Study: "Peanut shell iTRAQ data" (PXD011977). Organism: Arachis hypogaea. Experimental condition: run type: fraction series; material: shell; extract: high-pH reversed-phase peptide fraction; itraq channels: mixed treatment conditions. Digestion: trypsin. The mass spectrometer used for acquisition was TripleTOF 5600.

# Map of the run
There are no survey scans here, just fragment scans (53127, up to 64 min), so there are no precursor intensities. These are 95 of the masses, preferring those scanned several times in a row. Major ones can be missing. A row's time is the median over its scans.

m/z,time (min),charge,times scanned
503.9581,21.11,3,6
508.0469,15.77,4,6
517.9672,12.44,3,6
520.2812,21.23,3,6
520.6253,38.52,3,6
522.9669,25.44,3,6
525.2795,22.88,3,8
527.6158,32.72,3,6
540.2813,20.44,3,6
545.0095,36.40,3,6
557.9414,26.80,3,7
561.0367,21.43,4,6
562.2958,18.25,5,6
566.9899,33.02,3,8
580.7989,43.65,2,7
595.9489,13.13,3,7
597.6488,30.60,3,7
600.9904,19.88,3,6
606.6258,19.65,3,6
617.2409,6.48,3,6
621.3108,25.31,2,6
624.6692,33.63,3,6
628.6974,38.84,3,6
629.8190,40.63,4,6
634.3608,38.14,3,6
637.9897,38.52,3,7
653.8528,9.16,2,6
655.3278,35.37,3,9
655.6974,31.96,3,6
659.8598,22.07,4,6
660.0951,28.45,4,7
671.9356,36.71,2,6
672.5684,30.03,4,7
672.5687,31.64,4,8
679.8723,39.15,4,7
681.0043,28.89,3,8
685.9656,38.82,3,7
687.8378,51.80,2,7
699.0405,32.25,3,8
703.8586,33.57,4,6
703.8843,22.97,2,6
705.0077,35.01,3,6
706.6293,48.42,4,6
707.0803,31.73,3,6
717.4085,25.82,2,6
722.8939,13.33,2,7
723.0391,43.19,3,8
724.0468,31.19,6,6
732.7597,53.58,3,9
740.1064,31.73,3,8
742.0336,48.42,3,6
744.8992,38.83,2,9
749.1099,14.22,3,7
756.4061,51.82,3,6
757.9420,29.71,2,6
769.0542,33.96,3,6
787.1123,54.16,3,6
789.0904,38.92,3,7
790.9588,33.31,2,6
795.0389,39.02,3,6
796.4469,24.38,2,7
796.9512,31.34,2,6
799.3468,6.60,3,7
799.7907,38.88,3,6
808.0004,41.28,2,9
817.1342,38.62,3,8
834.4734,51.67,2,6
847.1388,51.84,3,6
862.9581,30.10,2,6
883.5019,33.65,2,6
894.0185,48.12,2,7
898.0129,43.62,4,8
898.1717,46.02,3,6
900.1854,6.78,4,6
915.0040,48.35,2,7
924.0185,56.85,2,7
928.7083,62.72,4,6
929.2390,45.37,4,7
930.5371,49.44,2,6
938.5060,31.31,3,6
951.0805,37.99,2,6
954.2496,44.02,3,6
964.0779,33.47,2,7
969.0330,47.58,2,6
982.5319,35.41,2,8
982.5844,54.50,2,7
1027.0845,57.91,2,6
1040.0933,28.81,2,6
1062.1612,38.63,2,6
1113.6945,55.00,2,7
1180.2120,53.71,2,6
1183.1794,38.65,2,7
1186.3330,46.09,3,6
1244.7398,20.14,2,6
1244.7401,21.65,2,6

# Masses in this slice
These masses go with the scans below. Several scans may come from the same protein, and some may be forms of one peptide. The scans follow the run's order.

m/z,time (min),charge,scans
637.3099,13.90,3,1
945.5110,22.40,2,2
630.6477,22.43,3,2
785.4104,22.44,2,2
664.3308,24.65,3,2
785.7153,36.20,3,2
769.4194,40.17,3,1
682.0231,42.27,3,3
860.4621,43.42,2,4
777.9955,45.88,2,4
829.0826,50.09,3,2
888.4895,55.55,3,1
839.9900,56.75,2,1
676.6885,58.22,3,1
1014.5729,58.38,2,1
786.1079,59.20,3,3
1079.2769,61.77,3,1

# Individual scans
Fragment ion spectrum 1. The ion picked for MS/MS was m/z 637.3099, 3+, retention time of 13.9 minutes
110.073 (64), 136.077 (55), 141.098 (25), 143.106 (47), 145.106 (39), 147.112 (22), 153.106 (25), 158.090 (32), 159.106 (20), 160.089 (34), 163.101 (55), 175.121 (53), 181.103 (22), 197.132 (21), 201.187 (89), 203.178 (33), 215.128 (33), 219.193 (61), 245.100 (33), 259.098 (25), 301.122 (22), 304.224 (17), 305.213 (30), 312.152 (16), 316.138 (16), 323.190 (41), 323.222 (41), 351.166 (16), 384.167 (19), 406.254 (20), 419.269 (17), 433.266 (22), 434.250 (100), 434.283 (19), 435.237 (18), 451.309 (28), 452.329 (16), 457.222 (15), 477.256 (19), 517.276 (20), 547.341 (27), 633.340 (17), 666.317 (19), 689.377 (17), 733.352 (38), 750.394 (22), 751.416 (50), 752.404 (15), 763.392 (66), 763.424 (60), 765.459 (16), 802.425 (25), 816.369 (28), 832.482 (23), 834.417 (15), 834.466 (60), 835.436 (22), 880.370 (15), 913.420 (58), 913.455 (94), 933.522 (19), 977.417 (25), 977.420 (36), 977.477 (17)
Top candidate: (+304.21)-EITDAVPM(+15.99)SEVAGDR (confidence 0.99)
From: a variant or close relative of NADP-dependent oxidoreductase domain-containing protein (Ahy_A06g027506, A0A445CNX1)
Identified fragments: 175.121 = y(1), 517.276 = y(5), 733.352 = y(7), 880.370 = y(8), 977.420 = y(9), 434.250 = b(1), 547.341 = b(2), 763.424 = b(4), 834.466 = b(5), 933.522 = b(6), 158.090 = y(1)-17, 406.254 = a(1), 305.213 = cleaved tag

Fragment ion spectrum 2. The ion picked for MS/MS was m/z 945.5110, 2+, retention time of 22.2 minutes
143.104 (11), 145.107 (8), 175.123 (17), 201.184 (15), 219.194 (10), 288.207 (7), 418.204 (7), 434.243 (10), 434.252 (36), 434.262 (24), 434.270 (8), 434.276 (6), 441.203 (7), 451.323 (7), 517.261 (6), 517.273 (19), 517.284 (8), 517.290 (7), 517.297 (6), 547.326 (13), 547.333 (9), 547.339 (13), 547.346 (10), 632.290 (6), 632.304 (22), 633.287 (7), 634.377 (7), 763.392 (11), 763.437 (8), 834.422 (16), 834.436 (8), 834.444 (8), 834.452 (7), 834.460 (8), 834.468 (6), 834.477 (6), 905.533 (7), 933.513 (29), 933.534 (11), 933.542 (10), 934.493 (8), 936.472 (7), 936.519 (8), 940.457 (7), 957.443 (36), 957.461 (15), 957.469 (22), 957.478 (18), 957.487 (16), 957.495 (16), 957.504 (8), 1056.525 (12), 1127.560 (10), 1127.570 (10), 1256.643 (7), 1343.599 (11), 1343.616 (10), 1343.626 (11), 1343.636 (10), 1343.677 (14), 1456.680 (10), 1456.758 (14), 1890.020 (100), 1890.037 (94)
Top candidate: (+304.21)-EISEAVPIDDVAGDR (confidence 0.99)
From: NADP-dependent oxidoreductase domain-containing protein (Ahy_A06g027506, A0A445CNX1)
Identified fragments: 418.204 = y(4), 517.273 = y(5), 632.304 = y(6), 957.461 = y(9), 1056.525 = y(10), 1127.570 = y(11), 1343.636 = y(13), 434.252 = b(1), 547.339 = b(2), 634.377 = b(3), 834.452 = b(5), 933.513 = b(6), 936.472 = p-18(2+)

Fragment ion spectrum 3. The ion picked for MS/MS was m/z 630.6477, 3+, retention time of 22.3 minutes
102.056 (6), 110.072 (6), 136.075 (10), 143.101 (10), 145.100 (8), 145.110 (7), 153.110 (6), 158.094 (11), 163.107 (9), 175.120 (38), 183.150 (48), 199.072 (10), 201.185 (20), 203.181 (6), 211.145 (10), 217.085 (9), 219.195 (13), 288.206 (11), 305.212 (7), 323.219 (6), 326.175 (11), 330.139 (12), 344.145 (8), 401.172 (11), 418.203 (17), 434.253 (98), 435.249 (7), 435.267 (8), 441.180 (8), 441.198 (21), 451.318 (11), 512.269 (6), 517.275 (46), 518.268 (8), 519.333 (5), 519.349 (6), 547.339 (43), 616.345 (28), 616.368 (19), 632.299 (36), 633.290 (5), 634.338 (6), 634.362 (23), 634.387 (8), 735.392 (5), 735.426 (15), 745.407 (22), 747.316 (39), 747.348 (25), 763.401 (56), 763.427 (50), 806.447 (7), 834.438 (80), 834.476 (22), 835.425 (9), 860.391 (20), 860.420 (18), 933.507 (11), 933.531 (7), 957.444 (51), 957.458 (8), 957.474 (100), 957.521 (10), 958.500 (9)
Same neutral mass as scan 2, at another charge and at about the same time. Shared peaks include scan 2's b(2), b(3), b(5), b(6), y(4), y(5), y(6) and y(9).
Top candidate: (+304.21)-EISEAVPIDDVAGDR (confidence 0.99)
From: NADP-dependent oxidoreductase domain-containing protein (Ahy_A06g027506, A0A445CNX1)
Identified fragments: 175.120 = y(1), 418.203 = y(4), 517.275 = y(5), 632.299 = y(6), 747.316 = y(7), 860.420 = y(8), 957.458 = y(9), 434.253 = b(1), 547.339 = b(2), 634.362 = b(3), 763.401 = b(4), 834.438 = b(5), 933.531 = b(6), 158.094 = y(1)-17, 330.139 = y(3)-17, 401.172 = y(4)-17, 616.368 = b(3)-18, 745.407 = b(4)-18, 519.349 = a(2), 806.447 = a(5), 183.150 = int(PI-28), 211.145 = int(PI), 344.145 = int(IDD), 441.198 = int(PIDD), 102.056 = E immonium, 305.212 = cleaved tag

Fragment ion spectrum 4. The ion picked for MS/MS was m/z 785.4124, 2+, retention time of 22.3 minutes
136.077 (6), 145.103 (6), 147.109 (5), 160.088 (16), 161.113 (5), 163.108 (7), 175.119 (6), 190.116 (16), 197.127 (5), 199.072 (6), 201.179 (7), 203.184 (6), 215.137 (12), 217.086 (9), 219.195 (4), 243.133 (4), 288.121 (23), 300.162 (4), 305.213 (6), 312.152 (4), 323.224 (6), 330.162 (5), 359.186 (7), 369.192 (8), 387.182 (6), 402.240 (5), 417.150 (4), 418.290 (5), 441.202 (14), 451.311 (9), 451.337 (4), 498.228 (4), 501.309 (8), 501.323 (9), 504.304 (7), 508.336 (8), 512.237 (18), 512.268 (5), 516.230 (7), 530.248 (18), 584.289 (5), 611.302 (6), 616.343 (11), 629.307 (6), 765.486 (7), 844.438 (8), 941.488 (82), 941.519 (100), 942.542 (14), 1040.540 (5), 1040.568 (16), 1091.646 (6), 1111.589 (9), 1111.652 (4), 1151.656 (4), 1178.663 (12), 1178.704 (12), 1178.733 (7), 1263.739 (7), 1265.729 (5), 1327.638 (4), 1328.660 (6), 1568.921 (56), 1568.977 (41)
Top candidate: EISEAVPIDDVAGVR (confidence 0.99)
From: NADP-dependent oxidoreductase domain-containing protein (Ahy_A06g027506, A0A445CNX1)
Identified fragments: 175.119 = y(1), 402.240 = y(4), 501.309 = y(5), 616.343 = y(6), 844.438 = y(8), 941.519 = y(9), 1040.568 = y(10), 1111.589 = y(11), 243.133 = b(2), 330.162 = b(3), 530.248 = b(5), 629.307 = b(6), 512.268 = y(10)-17(2+), 312.152 = b(3)-18, 441.202 = b(4)-18, 512.237 = b(5)-18, 611.302 = b(6)-18, 215.137 = a(2), 387.182 = int(SEAV)

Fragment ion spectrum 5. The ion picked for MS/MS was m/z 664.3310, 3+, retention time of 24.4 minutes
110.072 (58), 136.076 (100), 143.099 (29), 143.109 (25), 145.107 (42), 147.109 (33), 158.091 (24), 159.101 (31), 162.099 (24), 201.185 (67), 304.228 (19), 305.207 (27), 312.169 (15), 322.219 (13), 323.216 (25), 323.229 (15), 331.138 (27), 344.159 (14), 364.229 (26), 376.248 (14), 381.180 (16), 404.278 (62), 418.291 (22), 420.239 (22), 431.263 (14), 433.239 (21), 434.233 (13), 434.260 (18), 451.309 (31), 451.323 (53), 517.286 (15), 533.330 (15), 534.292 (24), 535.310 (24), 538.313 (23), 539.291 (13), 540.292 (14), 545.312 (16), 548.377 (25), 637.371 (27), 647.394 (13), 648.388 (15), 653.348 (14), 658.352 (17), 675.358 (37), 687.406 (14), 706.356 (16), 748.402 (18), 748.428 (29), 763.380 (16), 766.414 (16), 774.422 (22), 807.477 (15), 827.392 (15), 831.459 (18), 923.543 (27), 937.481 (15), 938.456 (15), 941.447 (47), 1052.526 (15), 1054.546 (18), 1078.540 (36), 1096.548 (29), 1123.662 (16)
Top candidate: (+304.21)-ETEYNLYVHSYLR (confidence 0.98)
From: Apyrase (Ahy_B06g084339, A0A444YRM9)
Identified fragments: 675.358 = y(5), 774.422 = y(6), 937.481 = y(7), 434.260 = b(1), 535.310 = b(2), 941.447 = b(5), 1054.546 = b(6), 158.091 = y(1)-17, 434.233 = y(3)-17, 517.286 = b(2)-18, 658.352 = p-18(3+), 110.072 = H immonium, 136.076 = Y immonium

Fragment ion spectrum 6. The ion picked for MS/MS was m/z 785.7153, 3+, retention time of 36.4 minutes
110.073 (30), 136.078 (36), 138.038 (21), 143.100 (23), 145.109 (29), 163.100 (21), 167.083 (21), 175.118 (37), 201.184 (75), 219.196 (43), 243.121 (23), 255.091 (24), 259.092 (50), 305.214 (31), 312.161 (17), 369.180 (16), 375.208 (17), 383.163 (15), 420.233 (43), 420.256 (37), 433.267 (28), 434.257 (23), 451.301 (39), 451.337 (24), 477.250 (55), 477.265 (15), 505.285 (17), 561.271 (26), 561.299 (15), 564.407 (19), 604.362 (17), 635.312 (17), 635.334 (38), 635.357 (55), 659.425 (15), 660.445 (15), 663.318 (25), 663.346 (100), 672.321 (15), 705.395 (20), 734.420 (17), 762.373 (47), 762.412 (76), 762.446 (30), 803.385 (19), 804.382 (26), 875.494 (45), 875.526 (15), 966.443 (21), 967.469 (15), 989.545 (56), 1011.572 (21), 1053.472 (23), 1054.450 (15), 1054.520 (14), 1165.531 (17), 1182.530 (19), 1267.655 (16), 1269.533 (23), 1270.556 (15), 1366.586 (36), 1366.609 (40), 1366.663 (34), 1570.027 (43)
Top candidate: (+304.21)-DGWVLNPSESYNQWAER (confidence 0.99)
From: Phytocyanin domain-containing protein (Ahy_A08g040283, A0A445BYP8)
Identified fragments: 175.118 = y(1), 561.271 = y(4), 803.385 = y(6), 966.443 = y(7), 1053.472 = y(8), 1182.530 = y(9), 1269.533 = y(10), 1366.609 = y(11), 420.233 = b(1), 477.265 = b(2), 663.346 = b(3), 762.412 = b(4), 875.494 = b(5), 989.545 = b(6), 672.321 = y(5)-17, 635.334 = a(3), 734.420 = a(4), 136.078 = Y immonium, 305.214 = cleaved tag

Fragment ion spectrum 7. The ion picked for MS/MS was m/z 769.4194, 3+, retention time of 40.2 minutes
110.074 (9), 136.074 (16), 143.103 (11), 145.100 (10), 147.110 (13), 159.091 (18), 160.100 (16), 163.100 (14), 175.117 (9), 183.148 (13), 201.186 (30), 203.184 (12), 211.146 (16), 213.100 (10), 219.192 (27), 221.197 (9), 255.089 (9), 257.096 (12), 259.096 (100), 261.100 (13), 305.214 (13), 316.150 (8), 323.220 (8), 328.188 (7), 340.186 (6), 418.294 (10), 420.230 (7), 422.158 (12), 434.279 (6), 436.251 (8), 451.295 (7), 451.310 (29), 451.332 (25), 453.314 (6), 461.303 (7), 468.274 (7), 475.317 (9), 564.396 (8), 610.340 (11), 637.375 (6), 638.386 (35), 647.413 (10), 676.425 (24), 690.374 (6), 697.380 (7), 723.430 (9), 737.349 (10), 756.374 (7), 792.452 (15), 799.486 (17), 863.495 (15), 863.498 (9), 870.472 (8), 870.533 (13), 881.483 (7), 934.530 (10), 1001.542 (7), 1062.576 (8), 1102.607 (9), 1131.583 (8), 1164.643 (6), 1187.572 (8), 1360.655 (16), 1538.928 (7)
Top candidate: (+304.21)-GLYPGAAAGAATMAGVQQLVR (confidence 0.99)
From: Uncharacterized protein (Ahy_A06g030169, A0A445CVG4)
Identified fragments: 175.117 = y(1), 799.486 = y(7), 1001.542 = y(9), 1102.607 = y(10), 475.317 = b(2), 638.386 = b(3), 792.452 = b(5), 863.495 = b(6), 934.530 = b(7), 1062.576 = b(9), 136.074 = Y immonium, 305.214 = cleaved tag

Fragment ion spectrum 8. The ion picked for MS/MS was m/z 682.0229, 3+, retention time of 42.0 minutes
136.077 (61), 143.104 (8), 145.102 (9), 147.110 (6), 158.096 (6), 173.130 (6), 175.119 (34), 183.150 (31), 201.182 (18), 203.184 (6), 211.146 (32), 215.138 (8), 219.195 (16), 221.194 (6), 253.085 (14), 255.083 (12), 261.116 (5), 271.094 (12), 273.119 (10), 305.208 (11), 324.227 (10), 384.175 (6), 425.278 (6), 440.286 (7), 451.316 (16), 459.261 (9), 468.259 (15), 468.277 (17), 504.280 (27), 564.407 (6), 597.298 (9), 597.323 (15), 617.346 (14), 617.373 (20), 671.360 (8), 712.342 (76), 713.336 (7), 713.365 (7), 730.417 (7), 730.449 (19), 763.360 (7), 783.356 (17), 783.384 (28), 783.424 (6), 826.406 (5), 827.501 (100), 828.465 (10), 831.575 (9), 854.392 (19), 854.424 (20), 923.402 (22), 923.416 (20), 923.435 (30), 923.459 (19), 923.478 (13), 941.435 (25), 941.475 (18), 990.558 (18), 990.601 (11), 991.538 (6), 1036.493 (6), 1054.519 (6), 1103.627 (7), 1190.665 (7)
Top candidate: (+304.21)-YEDAASIYPLITIDR (confidence 0.99)
From: Apyrase (Ahy_B06g084339, A0A444YRM9)
Identified fragments: 175.119 = y(1), 504.280 = y(4), 617.373 = y(5), 730.449 = y(6), 827.501 = y(7), 990.558 = y(8), 1103.627 = y(9), 1190.665 = y(10), 468.277 = b(1), 597.323 = b(2), 712.342 = b(3), 783.384 = b(4), 854.424 = b(5), 941.435 = b(6), 1054.519 = b(7), 158.096 = y(1)-17, 273.119 = y(2)-17, 923.435 = b(6)-18, 440.286 = a(1), 183.150 = int(PL-28), 211.146 = int(PL), 215.138 = int(IT), 324.227 = int(PLI), 425.278 = int(PLIT), 136.077 = Y immonium

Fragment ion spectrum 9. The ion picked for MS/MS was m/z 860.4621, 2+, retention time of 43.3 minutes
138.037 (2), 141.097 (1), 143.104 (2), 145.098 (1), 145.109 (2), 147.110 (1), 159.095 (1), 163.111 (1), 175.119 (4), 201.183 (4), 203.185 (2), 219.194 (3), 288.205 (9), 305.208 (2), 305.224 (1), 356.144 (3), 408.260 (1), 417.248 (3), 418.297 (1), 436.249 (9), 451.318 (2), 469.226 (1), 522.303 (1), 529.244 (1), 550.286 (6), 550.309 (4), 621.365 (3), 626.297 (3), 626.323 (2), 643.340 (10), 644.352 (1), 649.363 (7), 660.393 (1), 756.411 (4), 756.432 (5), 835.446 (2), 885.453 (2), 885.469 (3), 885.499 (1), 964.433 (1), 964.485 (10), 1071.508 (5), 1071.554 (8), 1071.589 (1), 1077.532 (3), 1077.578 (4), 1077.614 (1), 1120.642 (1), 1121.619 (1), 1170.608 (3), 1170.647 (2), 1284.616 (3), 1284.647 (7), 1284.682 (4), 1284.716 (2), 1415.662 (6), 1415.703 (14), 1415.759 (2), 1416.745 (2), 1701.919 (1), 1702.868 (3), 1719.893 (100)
Top candidate: (+304.21)-MNVWEIPEELR (confidence 0.99)
From: Calcineurin-like phosphoesterase domain-containing protein (Ahy_A02g005594, A0A445E7C4)
Identified fragments: 175.119 = y(1), 288.205 = y(2), 417.248 = y(3), 643.340 = y(5), 756.432 = y(6), 885.469 = y(7), 1071.554 = y(8), 1170.608 = y(9), 1284.647 = y(10), 436.249 = b(1), 550.286 = b(2), 649.363 = b(3), 835.446 = b(4), 964.485 = b(5), 1077.578 = b(6), 626.323 = y(5)-17, 1415.662 = b(9)-17, 408.260 = a(1), 522.303 = a(2), 621.365 = a(3), 356.144 = int(PEE), 529.244 = int(NVWE)

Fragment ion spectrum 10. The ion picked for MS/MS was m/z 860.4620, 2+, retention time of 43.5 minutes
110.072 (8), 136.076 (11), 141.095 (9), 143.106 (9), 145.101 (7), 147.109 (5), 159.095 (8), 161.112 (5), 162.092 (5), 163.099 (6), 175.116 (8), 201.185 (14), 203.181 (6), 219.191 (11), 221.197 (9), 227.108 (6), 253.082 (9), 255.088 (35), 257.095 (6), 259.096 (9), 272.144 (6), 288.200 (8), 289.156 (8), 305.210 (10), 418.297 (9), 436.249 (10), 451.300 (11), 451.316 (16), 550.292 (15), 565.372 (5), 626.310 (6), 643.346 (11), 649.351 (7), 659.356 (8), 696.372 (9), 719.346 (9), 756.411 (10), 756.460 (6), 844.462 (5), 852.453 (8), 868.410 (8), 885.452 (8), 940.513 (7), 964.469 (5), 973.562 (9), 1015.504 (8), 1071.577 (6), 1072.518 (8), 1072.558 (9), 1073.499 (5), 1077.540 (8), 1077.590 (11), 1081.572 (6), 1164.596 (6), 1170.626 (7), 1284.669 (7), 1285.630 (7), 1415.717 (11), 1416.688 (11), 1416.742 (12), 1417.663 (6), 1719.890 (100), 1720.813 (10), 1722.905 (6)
The same precursor as scan 9 and at about the same time. The peaks in common include scan 9's b(5), b(6), y(1), y(2), y(5), y(7), y(9) and y(10).
Top candidate: (+304.21)-MNVWEIPEELR (confidence 0.99)
From: Calcineurin-like phosphoesterase domain-containing protein (Ahy_A02g005594, A0A445E7C4)
Identified fragments: 175.116 = y(1), 288.200 = y(2), 643.346 = y(5), 756.411 = y(6), 885.452 = y(7), 1170.626 = y(9), 1284.669 = y(10), 436.249 = b(1), 550.292 = b(2), 649.351 = b(3), 964.469 = b(5), 1077.590 = b(6), 626.310 = y(5)-17, 1285.630 = b(8)-18, 1719.890 = p, 305.210 = cleaved tag

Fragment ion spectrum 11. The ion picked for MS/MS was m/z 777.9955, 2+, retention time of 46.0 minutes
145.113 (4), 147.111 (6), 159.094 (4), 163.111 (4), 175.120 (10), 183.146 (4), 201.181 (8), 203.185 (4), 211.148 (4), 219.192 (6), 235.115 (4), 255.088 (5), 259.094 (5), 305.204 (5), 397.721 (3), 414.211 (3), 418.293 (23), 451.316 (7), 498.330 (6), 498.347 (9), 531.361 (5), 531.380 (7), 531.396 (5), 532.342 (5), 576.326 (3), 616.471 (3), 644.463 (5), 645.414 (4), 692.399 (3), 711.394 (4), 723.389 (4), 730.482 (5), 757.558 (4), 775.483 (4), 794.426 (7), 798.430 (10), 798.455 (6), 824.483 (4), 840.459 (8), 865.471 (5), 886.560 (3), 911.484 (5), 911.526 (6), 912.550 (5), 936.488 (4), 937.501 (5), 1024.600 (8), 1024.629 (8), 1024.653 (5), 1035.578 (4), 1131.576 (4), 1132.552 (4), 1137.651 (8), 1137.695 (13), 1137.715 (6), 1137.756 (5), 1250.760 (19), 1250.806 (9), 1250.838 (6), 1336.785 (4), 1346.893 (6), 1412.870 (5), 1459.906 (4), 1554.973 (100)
Top candidate: (+304.21)-LLLLGNEPILR (confidence 0.80)
From: Uncharacterized protein (Ahy_A06g030169, A0A445CVG4), if the peptide is right
Identified fragments: 175.120 = y(1), 498.347 = y(4), 798.455 = y(7), 911.526 = y(8), 1024.629 = y(9), 1137.695 = y(10), 418.293 = b(1), 531.380 = b(2), 644.463 = b(3), 757.558 = b(4), 1250.760 = b(9)-17, 616.471 = a(3)

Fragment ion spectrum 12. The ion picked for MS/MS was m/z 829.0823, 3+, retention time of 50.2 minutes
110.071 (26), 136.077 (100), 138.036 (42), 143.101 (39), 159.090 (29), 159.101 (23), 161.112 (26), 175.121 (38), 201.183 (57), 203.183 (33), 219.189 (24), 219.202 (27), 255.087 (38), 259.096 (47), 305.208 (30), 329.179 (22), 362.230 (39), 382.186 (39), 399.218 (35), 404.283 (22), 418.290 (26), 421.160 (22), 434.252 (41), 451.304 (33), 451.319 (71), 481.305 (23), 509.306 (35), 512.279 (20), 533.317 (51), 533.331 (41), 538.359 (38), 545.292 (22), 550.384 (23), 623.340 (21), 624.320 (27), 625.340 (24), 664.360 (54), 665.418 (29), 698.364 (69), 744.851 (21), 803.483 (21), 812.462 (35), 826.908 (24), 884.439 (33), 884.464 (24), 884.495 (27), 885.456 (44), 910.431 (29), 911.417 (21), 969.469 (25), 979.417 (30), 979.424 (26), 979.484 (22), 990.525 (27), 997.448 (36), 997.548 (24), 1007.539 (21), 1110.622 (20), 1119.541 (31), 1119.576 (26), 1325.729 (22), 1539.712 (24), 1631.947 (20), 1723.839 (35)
Top candidate: (+304.21)-GFDDGNSYTNLLWWIHSR (confidence 0.99)
From: glucan endo-1,3-beta-D-glucosidase (Ahy_A04g017529, A0A445DBB9)
Identified fragments: 175.121 = y(1), 399.218 = y(3), 698.364 = y(5), 884.464 = y(6), 997.548 = y(7), 1110.622 = y(8), 1325.729 = y(10), 362.230 = b(1), 509.306 = b(2), 624.320 = b(3), 910.431 = b(6), 997.448 = b(7), 382.186 = y(3)-17, 979.424 = b(7)-18, 481.305 = a(2), 969.469 = a(7), 110.071 = H immonium, 136.077 = Y immonium, 159.090 = W immonium

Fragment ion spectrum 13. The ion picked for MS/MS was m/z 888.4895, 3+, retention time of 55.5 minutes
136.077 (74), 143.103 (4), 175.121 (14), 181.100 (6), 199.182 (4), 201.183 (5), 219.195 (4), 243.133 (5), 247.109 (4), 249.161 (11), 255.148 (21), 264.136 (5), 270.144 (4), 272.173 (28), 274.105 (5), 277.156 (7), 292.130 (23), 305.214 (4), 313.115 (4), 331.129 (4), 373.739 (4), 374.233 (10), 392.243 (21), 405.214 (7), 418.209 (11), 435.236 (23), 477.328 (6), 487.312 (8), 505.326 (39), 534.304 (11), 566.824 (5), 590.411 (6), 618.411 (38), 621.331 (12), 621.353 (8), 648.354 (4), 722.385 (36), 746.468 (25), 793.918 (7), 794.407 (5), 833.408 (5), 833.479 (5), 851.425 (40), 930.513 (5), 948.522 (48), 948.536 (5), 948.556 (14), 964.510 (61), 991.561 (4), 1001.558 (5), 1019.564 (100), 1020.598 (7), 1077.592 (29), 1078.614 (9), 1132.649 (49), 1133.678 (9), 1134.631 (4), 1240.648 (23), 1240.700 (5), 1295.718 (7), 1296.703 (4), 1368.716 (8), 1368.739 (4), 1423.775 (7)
Top candidate: (+304.21)-SLLQSDALYQYILETSVYPR (confidence 0.99)
From: caffeoyl-CoA O-methyltransferase (Ahy_A10g049222, A0A445B6V5)
Identified fragments: 175.121 = y(1), 272.173 = y(2), 435.236 = y(3), 534.304 = y(4), 621.331 = y(5), 722.385 = y(6), 851.425 = y(7), 964.510 = y(8), 1077.592 = y(9), 1240.648 = y(10), 1368.716 = y(11), 392.243 = b(1), 505.326 = b(2), 618.411 = b(3), 746.468 = b(4), 948.536 = b(6), 1019.564 = b(7), 1132.649 = b(8), 1295.718 = b(9), 1423.775 = b(10), 255.148 = y(2)-17, 418.209 = y(3)-17, 833.408 = y(7)-18, 487.312 = b(2)-18, 930.513 = b(6)-18, 1001.558 = b(7)-18, 477.328 = a(2), 590.411 = a(3), 243.133 = int(LE), 249.161 = int(LY-28), 264.136 = int(YQ-28), 274.105 = int(SDA), 277.156 = int(LY), 292.130 = int(YQ), 405.214 = int(LYQ), 136.077 = Y immonium, 305.214 = cleaved tag

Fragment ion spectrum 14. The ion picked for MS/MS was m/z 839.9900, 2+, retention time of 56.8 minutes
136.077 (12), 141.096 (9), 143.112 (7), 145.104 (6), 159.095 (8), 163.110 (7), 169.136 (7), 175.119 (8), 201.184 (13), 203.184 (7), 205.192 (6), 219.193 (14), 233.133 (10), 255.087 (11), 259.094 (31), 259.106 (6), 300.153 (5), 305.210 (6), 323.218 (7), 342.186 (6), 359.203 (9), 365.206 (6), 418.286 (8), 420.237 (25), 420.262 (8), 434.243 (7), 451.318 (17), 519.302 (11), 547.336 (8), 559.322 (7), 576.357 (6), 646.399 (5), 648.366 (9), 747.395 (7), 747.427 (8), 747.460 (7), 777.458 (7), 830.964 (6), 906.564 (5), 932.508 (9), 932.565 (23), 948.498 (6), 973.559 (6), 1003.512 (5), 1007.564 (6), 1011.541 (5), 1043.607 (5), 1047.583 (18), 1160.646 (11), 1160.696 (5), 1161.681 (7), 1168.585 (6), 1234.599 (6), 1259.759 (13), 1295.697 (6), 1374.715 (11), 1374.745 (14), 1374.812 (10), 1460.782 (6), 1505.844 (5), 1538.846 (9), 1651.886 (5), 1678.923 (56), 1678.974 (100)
Top candidate: (+304.21)-DVIDFLISLPSR (confidence 0.99)
From: Calcineurin-like phosphoesterase domain-containing protein (Ahy_A02g005594, A0A445E7C4)
Identified fragments: 175.119 = y(1), 359.203 = y(3), 559.322 = y(5), 932.565 = y(8), 1047.583 = y(9), 1160.646 = y(10), 1259.759 = y(11), 420.237 = b(1), 519.302 = b(2), 747.427 = b(4), 1007.564 = b(6), 1678.974 = p, 305.210 = cleaved tag

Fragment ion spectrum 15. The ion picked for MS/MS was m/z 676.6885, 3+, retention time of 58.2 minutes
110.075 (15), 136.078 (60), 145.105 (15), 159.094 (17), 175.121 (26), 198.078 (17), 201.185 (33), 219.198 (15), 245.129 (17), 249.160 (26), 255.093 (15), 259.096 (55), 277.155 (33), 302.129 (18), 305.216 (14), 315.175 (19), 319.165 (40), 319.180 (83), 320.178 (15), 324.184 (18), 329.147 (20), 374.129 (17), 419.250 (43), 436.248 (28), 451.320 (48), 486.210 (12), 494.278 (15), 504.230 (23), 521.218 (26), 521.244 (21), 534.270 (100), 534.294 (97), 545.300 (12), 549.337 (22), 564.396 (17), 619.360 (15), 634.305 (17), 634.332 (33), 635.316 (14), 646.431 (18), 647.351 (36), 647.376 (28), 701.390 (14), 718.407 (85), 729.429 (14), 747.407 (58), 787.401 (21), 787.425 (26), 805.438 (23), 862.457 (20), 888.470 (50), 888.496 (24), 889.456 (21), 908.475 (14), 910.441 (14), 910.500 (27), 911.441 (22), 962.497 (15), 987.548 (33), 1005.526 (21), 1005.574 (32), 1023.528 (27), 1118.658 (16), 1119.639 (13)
Top candidate: (+304.21)-NDLASTVIYLISDGSR (confidence 0.99)
From: Uncharacterized protein (Ahy_A06g030169, A0A445CVG4)
Identified fragments: 175.121 = y(1), 634.305 = y(6), 747.407 = y(7), 1023.528 = y(9), 419.250 = b(1), 647.376 = b(3), 718.407 = b(4), 805.438 = b(5), 1118.658 = b(8), 245.129 = y(2)-17, 1005.526 = y(9)-18, 647.351 = y(12)-17(2+), 701.390 = b(4)-17, 787.425 = b(5)-18, 888.470 = b(6)-18, 889.456 = b(6)-17, 987.548 = b(7)-18, 619.360 = a(3), 136.078 = Y immonium, 305.216 = cleaved tag

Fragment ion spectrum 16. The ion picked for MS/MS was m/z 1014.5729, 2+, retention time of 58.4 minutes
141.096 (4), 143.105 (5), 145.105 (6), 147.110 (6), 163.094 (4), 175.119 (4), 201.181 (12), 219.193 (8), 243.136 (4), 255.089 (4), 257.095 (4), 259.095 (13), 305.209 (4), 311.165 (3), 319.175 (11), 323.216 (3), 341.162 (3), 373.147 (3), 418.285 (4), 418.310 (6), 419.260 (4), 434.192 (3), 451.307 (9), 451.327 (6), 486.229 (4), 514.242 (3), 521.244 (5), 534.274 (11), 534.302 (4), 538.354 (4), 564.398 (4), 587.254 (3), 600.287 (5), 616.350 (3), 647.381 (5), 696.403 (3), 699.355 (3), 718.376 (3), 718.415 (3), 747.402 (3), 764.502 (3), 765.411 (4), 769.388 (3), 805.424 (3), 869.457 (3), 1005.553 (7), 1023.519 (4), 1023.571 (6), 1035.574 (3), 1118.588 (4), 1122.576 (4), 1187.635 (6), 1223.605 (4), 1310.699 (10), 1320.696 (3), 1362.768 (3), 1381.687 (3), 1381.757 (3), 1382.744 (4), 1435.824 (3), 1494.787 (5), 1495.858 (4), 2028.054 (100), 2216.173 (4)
Same neutral mass as scan 15, in a different charge state and at about the same time. The peaks in common include scan 15's b(1), b(4), b(5), y(1) and y(7).
Top candidate: (+304.21)-NDLASTVIYLISDGSR (confidence 0.99)
From: Uncharacterized protein (Ahy_A06g030169, A0A445CVG4)
Identified fragments: 175.119 = y(1), 319.175 = y(3), 434.192 = y(4), 747.402 = y(7), 1310.699 = y(12), 1381.757 = y(13), 1494.787 = y(14), 419.260 = b(1), 534.274 = b(2), 718.415 = b(4), 805.424 = b(5), 1005.553 = b(7)

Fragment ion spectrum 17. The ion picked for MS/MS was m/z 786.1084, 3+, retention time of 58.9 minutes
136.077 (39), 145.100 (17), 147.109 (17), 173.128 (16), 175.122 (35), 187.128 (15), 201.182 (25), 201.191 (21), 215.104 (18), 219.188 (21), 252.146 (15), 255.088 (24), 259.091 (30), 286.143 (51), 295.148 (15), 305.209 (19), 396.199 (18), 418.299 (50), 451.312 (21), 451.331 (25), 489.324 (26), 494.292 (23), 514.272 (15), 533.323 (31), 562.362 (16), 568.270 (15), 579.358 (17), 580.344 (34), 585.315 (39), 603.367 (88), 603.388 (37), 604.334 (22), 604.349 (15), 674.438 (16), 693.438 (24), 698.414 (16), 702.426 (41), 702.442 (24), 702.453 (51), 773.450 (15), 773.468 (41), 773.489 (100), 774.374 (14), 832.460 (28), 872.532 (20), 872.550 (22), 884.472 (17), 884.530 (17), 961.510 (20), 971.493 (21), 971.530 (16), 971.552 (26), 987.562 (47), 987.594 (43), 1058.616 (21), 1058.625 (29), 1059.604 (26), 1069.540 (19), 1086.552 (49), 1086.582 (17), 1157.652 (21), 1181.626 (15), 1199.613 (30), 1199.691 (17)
Top candidate: (+304.21)-LANVAVDAVLDSVSIATTHR (confidence 0.99)
From: Uncharacterized protein (Ahy_A06g030077, A0A445CV56)
Identified fragments: 175.122 = y(1), 514.272 = y(4), 585.315 = y(5), 971.530 = y(9), 1086.552 = y(10), 418.299 = b(1), 489.324 = b(2), 603.367 = b(3), 702.442 = b(4), 773.489 = b(5), 872.550 = b(6), 987.562 = b(7), 1058.616 = b(8), 295.148 = y(2)-17, 396.199 = y(3)-17, 1069.540 = y(10)-17, 1181.626 = y(11)-18, 961.510 = y(19)-17(2+)

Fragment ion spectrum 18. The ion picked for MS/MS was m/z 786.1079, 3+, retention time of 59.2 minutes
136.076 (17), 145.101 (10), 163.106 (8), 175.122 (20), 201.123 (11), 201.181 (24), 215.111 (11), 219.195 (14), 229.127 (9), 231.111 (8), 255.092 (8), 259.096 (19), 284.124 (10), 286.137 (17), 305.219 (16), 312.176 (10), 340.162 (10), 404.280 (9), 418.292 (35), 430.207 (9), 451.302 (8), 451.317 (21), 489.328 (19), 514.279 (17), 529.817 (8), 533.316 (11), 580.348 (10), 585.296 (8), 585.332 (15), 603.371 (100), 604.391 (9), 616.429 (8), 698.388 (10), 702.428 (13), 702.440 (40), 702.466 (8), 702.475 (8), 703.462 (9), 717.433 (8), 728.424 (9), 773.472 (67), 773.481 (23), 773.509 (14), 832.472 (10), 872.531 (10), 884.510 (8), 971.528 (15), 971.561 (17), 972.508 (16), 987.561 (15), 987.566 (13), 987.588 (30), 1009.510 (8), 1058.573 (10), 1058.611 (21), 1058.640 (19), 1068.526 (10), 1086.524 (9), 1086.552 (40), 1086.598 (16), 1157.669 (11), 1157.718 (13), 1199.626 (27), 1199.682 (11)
Same precursor as scan 17 and at about the same time. Shared peaks include scan 17's b(3), b(4), b(5), b(8), y(1), y(4), y(9) and y(10).
Top candidate: (+304.21)-LANVAVDAVLDSVSIATTHR (confidence 0.99)
From: Uncharacterized protein (Ahy_A06g030077, A0A445CV56)
Identified fragments: 175.122 = y(1), 312.176 = y(2), 514.279 = y(4), 698.388 = y(6), 884.510 = y(8), 971.528 = y(9), 1086.552 = y(10), 1199.626 = y(11), 418.292 = b(1), 489.328 = b(2), 603.371 = b(3), 702.440 = b(4), 773.481 = b(5), 987.588 = b(7), 1058.611 = b(8), 1157.669 = b(9), 1068.526 = y(10)-18, 201.123 = int(SI), 286.137 = int(AVD), 340.162 = int(TTH)

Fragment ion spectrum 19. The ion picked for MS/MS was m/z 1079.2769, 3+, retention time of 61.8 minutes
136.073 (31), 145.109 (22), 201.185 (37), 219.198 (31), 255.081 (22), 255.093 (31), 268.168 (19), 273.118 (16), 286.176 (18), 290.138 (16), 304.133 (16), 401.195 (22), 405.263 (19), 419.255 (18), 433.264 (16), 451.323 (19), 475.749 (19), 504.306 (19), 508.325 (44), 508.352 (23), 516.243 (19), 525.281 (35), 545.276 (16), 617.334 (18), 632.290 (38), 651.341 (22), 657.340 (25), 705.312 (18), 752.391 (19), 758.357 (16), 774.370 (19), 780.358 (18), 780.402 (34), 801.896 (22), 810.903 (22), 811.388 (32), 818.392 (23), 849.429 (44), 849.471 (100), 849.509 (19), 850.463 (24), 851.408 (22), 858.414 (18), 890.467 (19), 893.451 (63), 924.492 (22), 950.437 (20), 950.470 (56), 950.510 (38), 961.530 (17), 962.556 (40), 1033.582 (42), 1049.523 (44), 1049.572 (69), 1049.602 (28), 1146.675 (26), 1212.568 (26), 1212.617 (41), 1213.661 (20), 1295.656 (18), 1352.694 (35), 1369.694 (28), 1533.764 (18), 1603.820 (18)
Top candidate: (+304.21)-NTMEIGVYTGYSLLATALALPEDGK(+304.21) (confidence 0.99)
From: caffeoyl-CoA O-methyltransferase (Ahy_A10g049222, A0A445B6V5)
Identified fragments: 451.323 = y(1), 508.352 = y(2), 849.471 = y(5), 962.556 = y(6), 1033.582 = y(7), 1146.675 = y(8), 419.255 = b(1), 651.341 = b(3), 780.402 = b(4), 950.510 = b(6), 1049.572 = b(7), 1212.617 = b(8), 1533.764 = b(11), 1295.656 = b(9)-18, 1352.694 = b(10)-18, 136.073 = Y immonium

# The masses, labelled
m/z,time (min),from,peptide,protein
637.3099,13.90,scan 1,(+304.21)-EITDAVPM(+15.99)SEVAGDR,a variant or close relative of NADP-dependent oxidoreductase domain-containing protein (A0A445CNX1)
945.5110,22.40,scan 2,(+304.21)-EISEAVPIDDVAGDR,NADP-dependent oxidoreductase domain-containing protein (A0A445CNX1)
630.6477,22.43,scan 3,(+304.21)-EISEAVPIDDVAGDR,NADP-dependent oxidoreductase domain-containing protein (A0A445CNX1)
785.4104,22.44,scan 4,EISEAVPIDDVAGVR,NADP-dependent oxidoreductase domain-containing protein (A0A445CNX1)
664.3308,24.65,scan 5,(+304.21)-ETEYNLYVHSYLR,Apyrase (A0A444YRM9)
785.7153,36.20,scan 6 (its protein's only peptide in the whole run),(+304.21)-DGWVLNPSESYNQWAER,Phytocyanin domain-containing protein (A0A445BYP8) (rests on one peptide)
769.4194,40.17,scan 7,(+304.21)-GLYPGAAAGAATMAGVQQLVR,Uncharacterized protein (A0A445CVG4)
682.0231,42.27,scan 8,(+304.21)-YEDAASIYPLITIDR,Apyrase (A0A444YRM9)
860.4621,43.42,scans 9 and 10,(+304.21)-MNVWEIPEELR,Calcineurin-like phosphoesterase domain-containing protein (A0A445E7C4)
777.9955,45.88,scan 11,(+304.21)-LLLLGNEPILR (uncertain),"Uncharacterized protein (A0A445CVG4), if the peptide is right"
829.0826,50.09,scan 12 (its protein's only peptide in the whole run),(+304.21)-GFDDGNSYTNLLWWIHSR,"glucan endo-1,3-beta-D-glucosidase (A0A445DBB9) (rests on one peptide)"
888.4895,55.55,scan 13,(+304.21)-SLLQSDALYQYILETSVYPR,caffeoyl-CoA O-methyltransferase (A0A445B6V5)
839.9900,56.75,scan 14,(+304.21)-DVIDFLISLPSR,Calcineurin-like phosphoesterase domain-containing protein (A0A445E7C4)
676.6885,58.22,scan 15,(+304.21)-NDLASTVIYLISDGSR,Uncharacterized protein (A0A445CVG4)
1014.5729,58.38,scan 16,(+304.21)-NDLASTVIYLISDGSR,Uncharacterized protein (A0A445CVG4)
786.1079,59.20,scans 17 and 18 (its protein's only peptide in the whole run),(+304.21)-LANVAVDAVLDSVSIATTHR,Uncharacterized protein (A0A445CV56) (rests on one peptide)
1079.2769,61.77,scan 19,(+304.21)-NTMEIGVYTGYSLLATALALPEDGK(+304.21),caffeoyl-CoA O-methyltransferase (A0A445B6V5)

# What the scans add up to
- Scans 1, 2, 3 and 4: 3 peptides of NADP-dependent oxidoreductase domain-containing protein (Ahy_A06g027506, A0A445CNX1) or of its close relatives.
- Scans 5 and 8: 2 peptides of Apyrase (Ahy_B06g084339, A0A444YRM9). These scans cover residues 249-261 and 391-405 of its 471 residues.
- Scans 7, 15 and 16: 2 peptides of Uncharacterized protein (Ahy_A06g030169, A0A445CVG4). These scans cover residues 158-178 and 231-246 of its 270 residues. Scan 11 may belong here too.
- Scans 9, 10 and 14: 2 peptides of Calcineurin-like phosphoesterase domain-containing protein (Ahy_A02g005594, A0A445E7C4). These scans cover residues 74-85 and 263-273 of its 325 residues.
- Scans 13 and 19: 2 peptides of caffeoyl-CoA O-methyltransferase (Ahy_A10g049222, A0A445B6V5). These scans cover residues 23-42 and 83-107 of its 248 residues.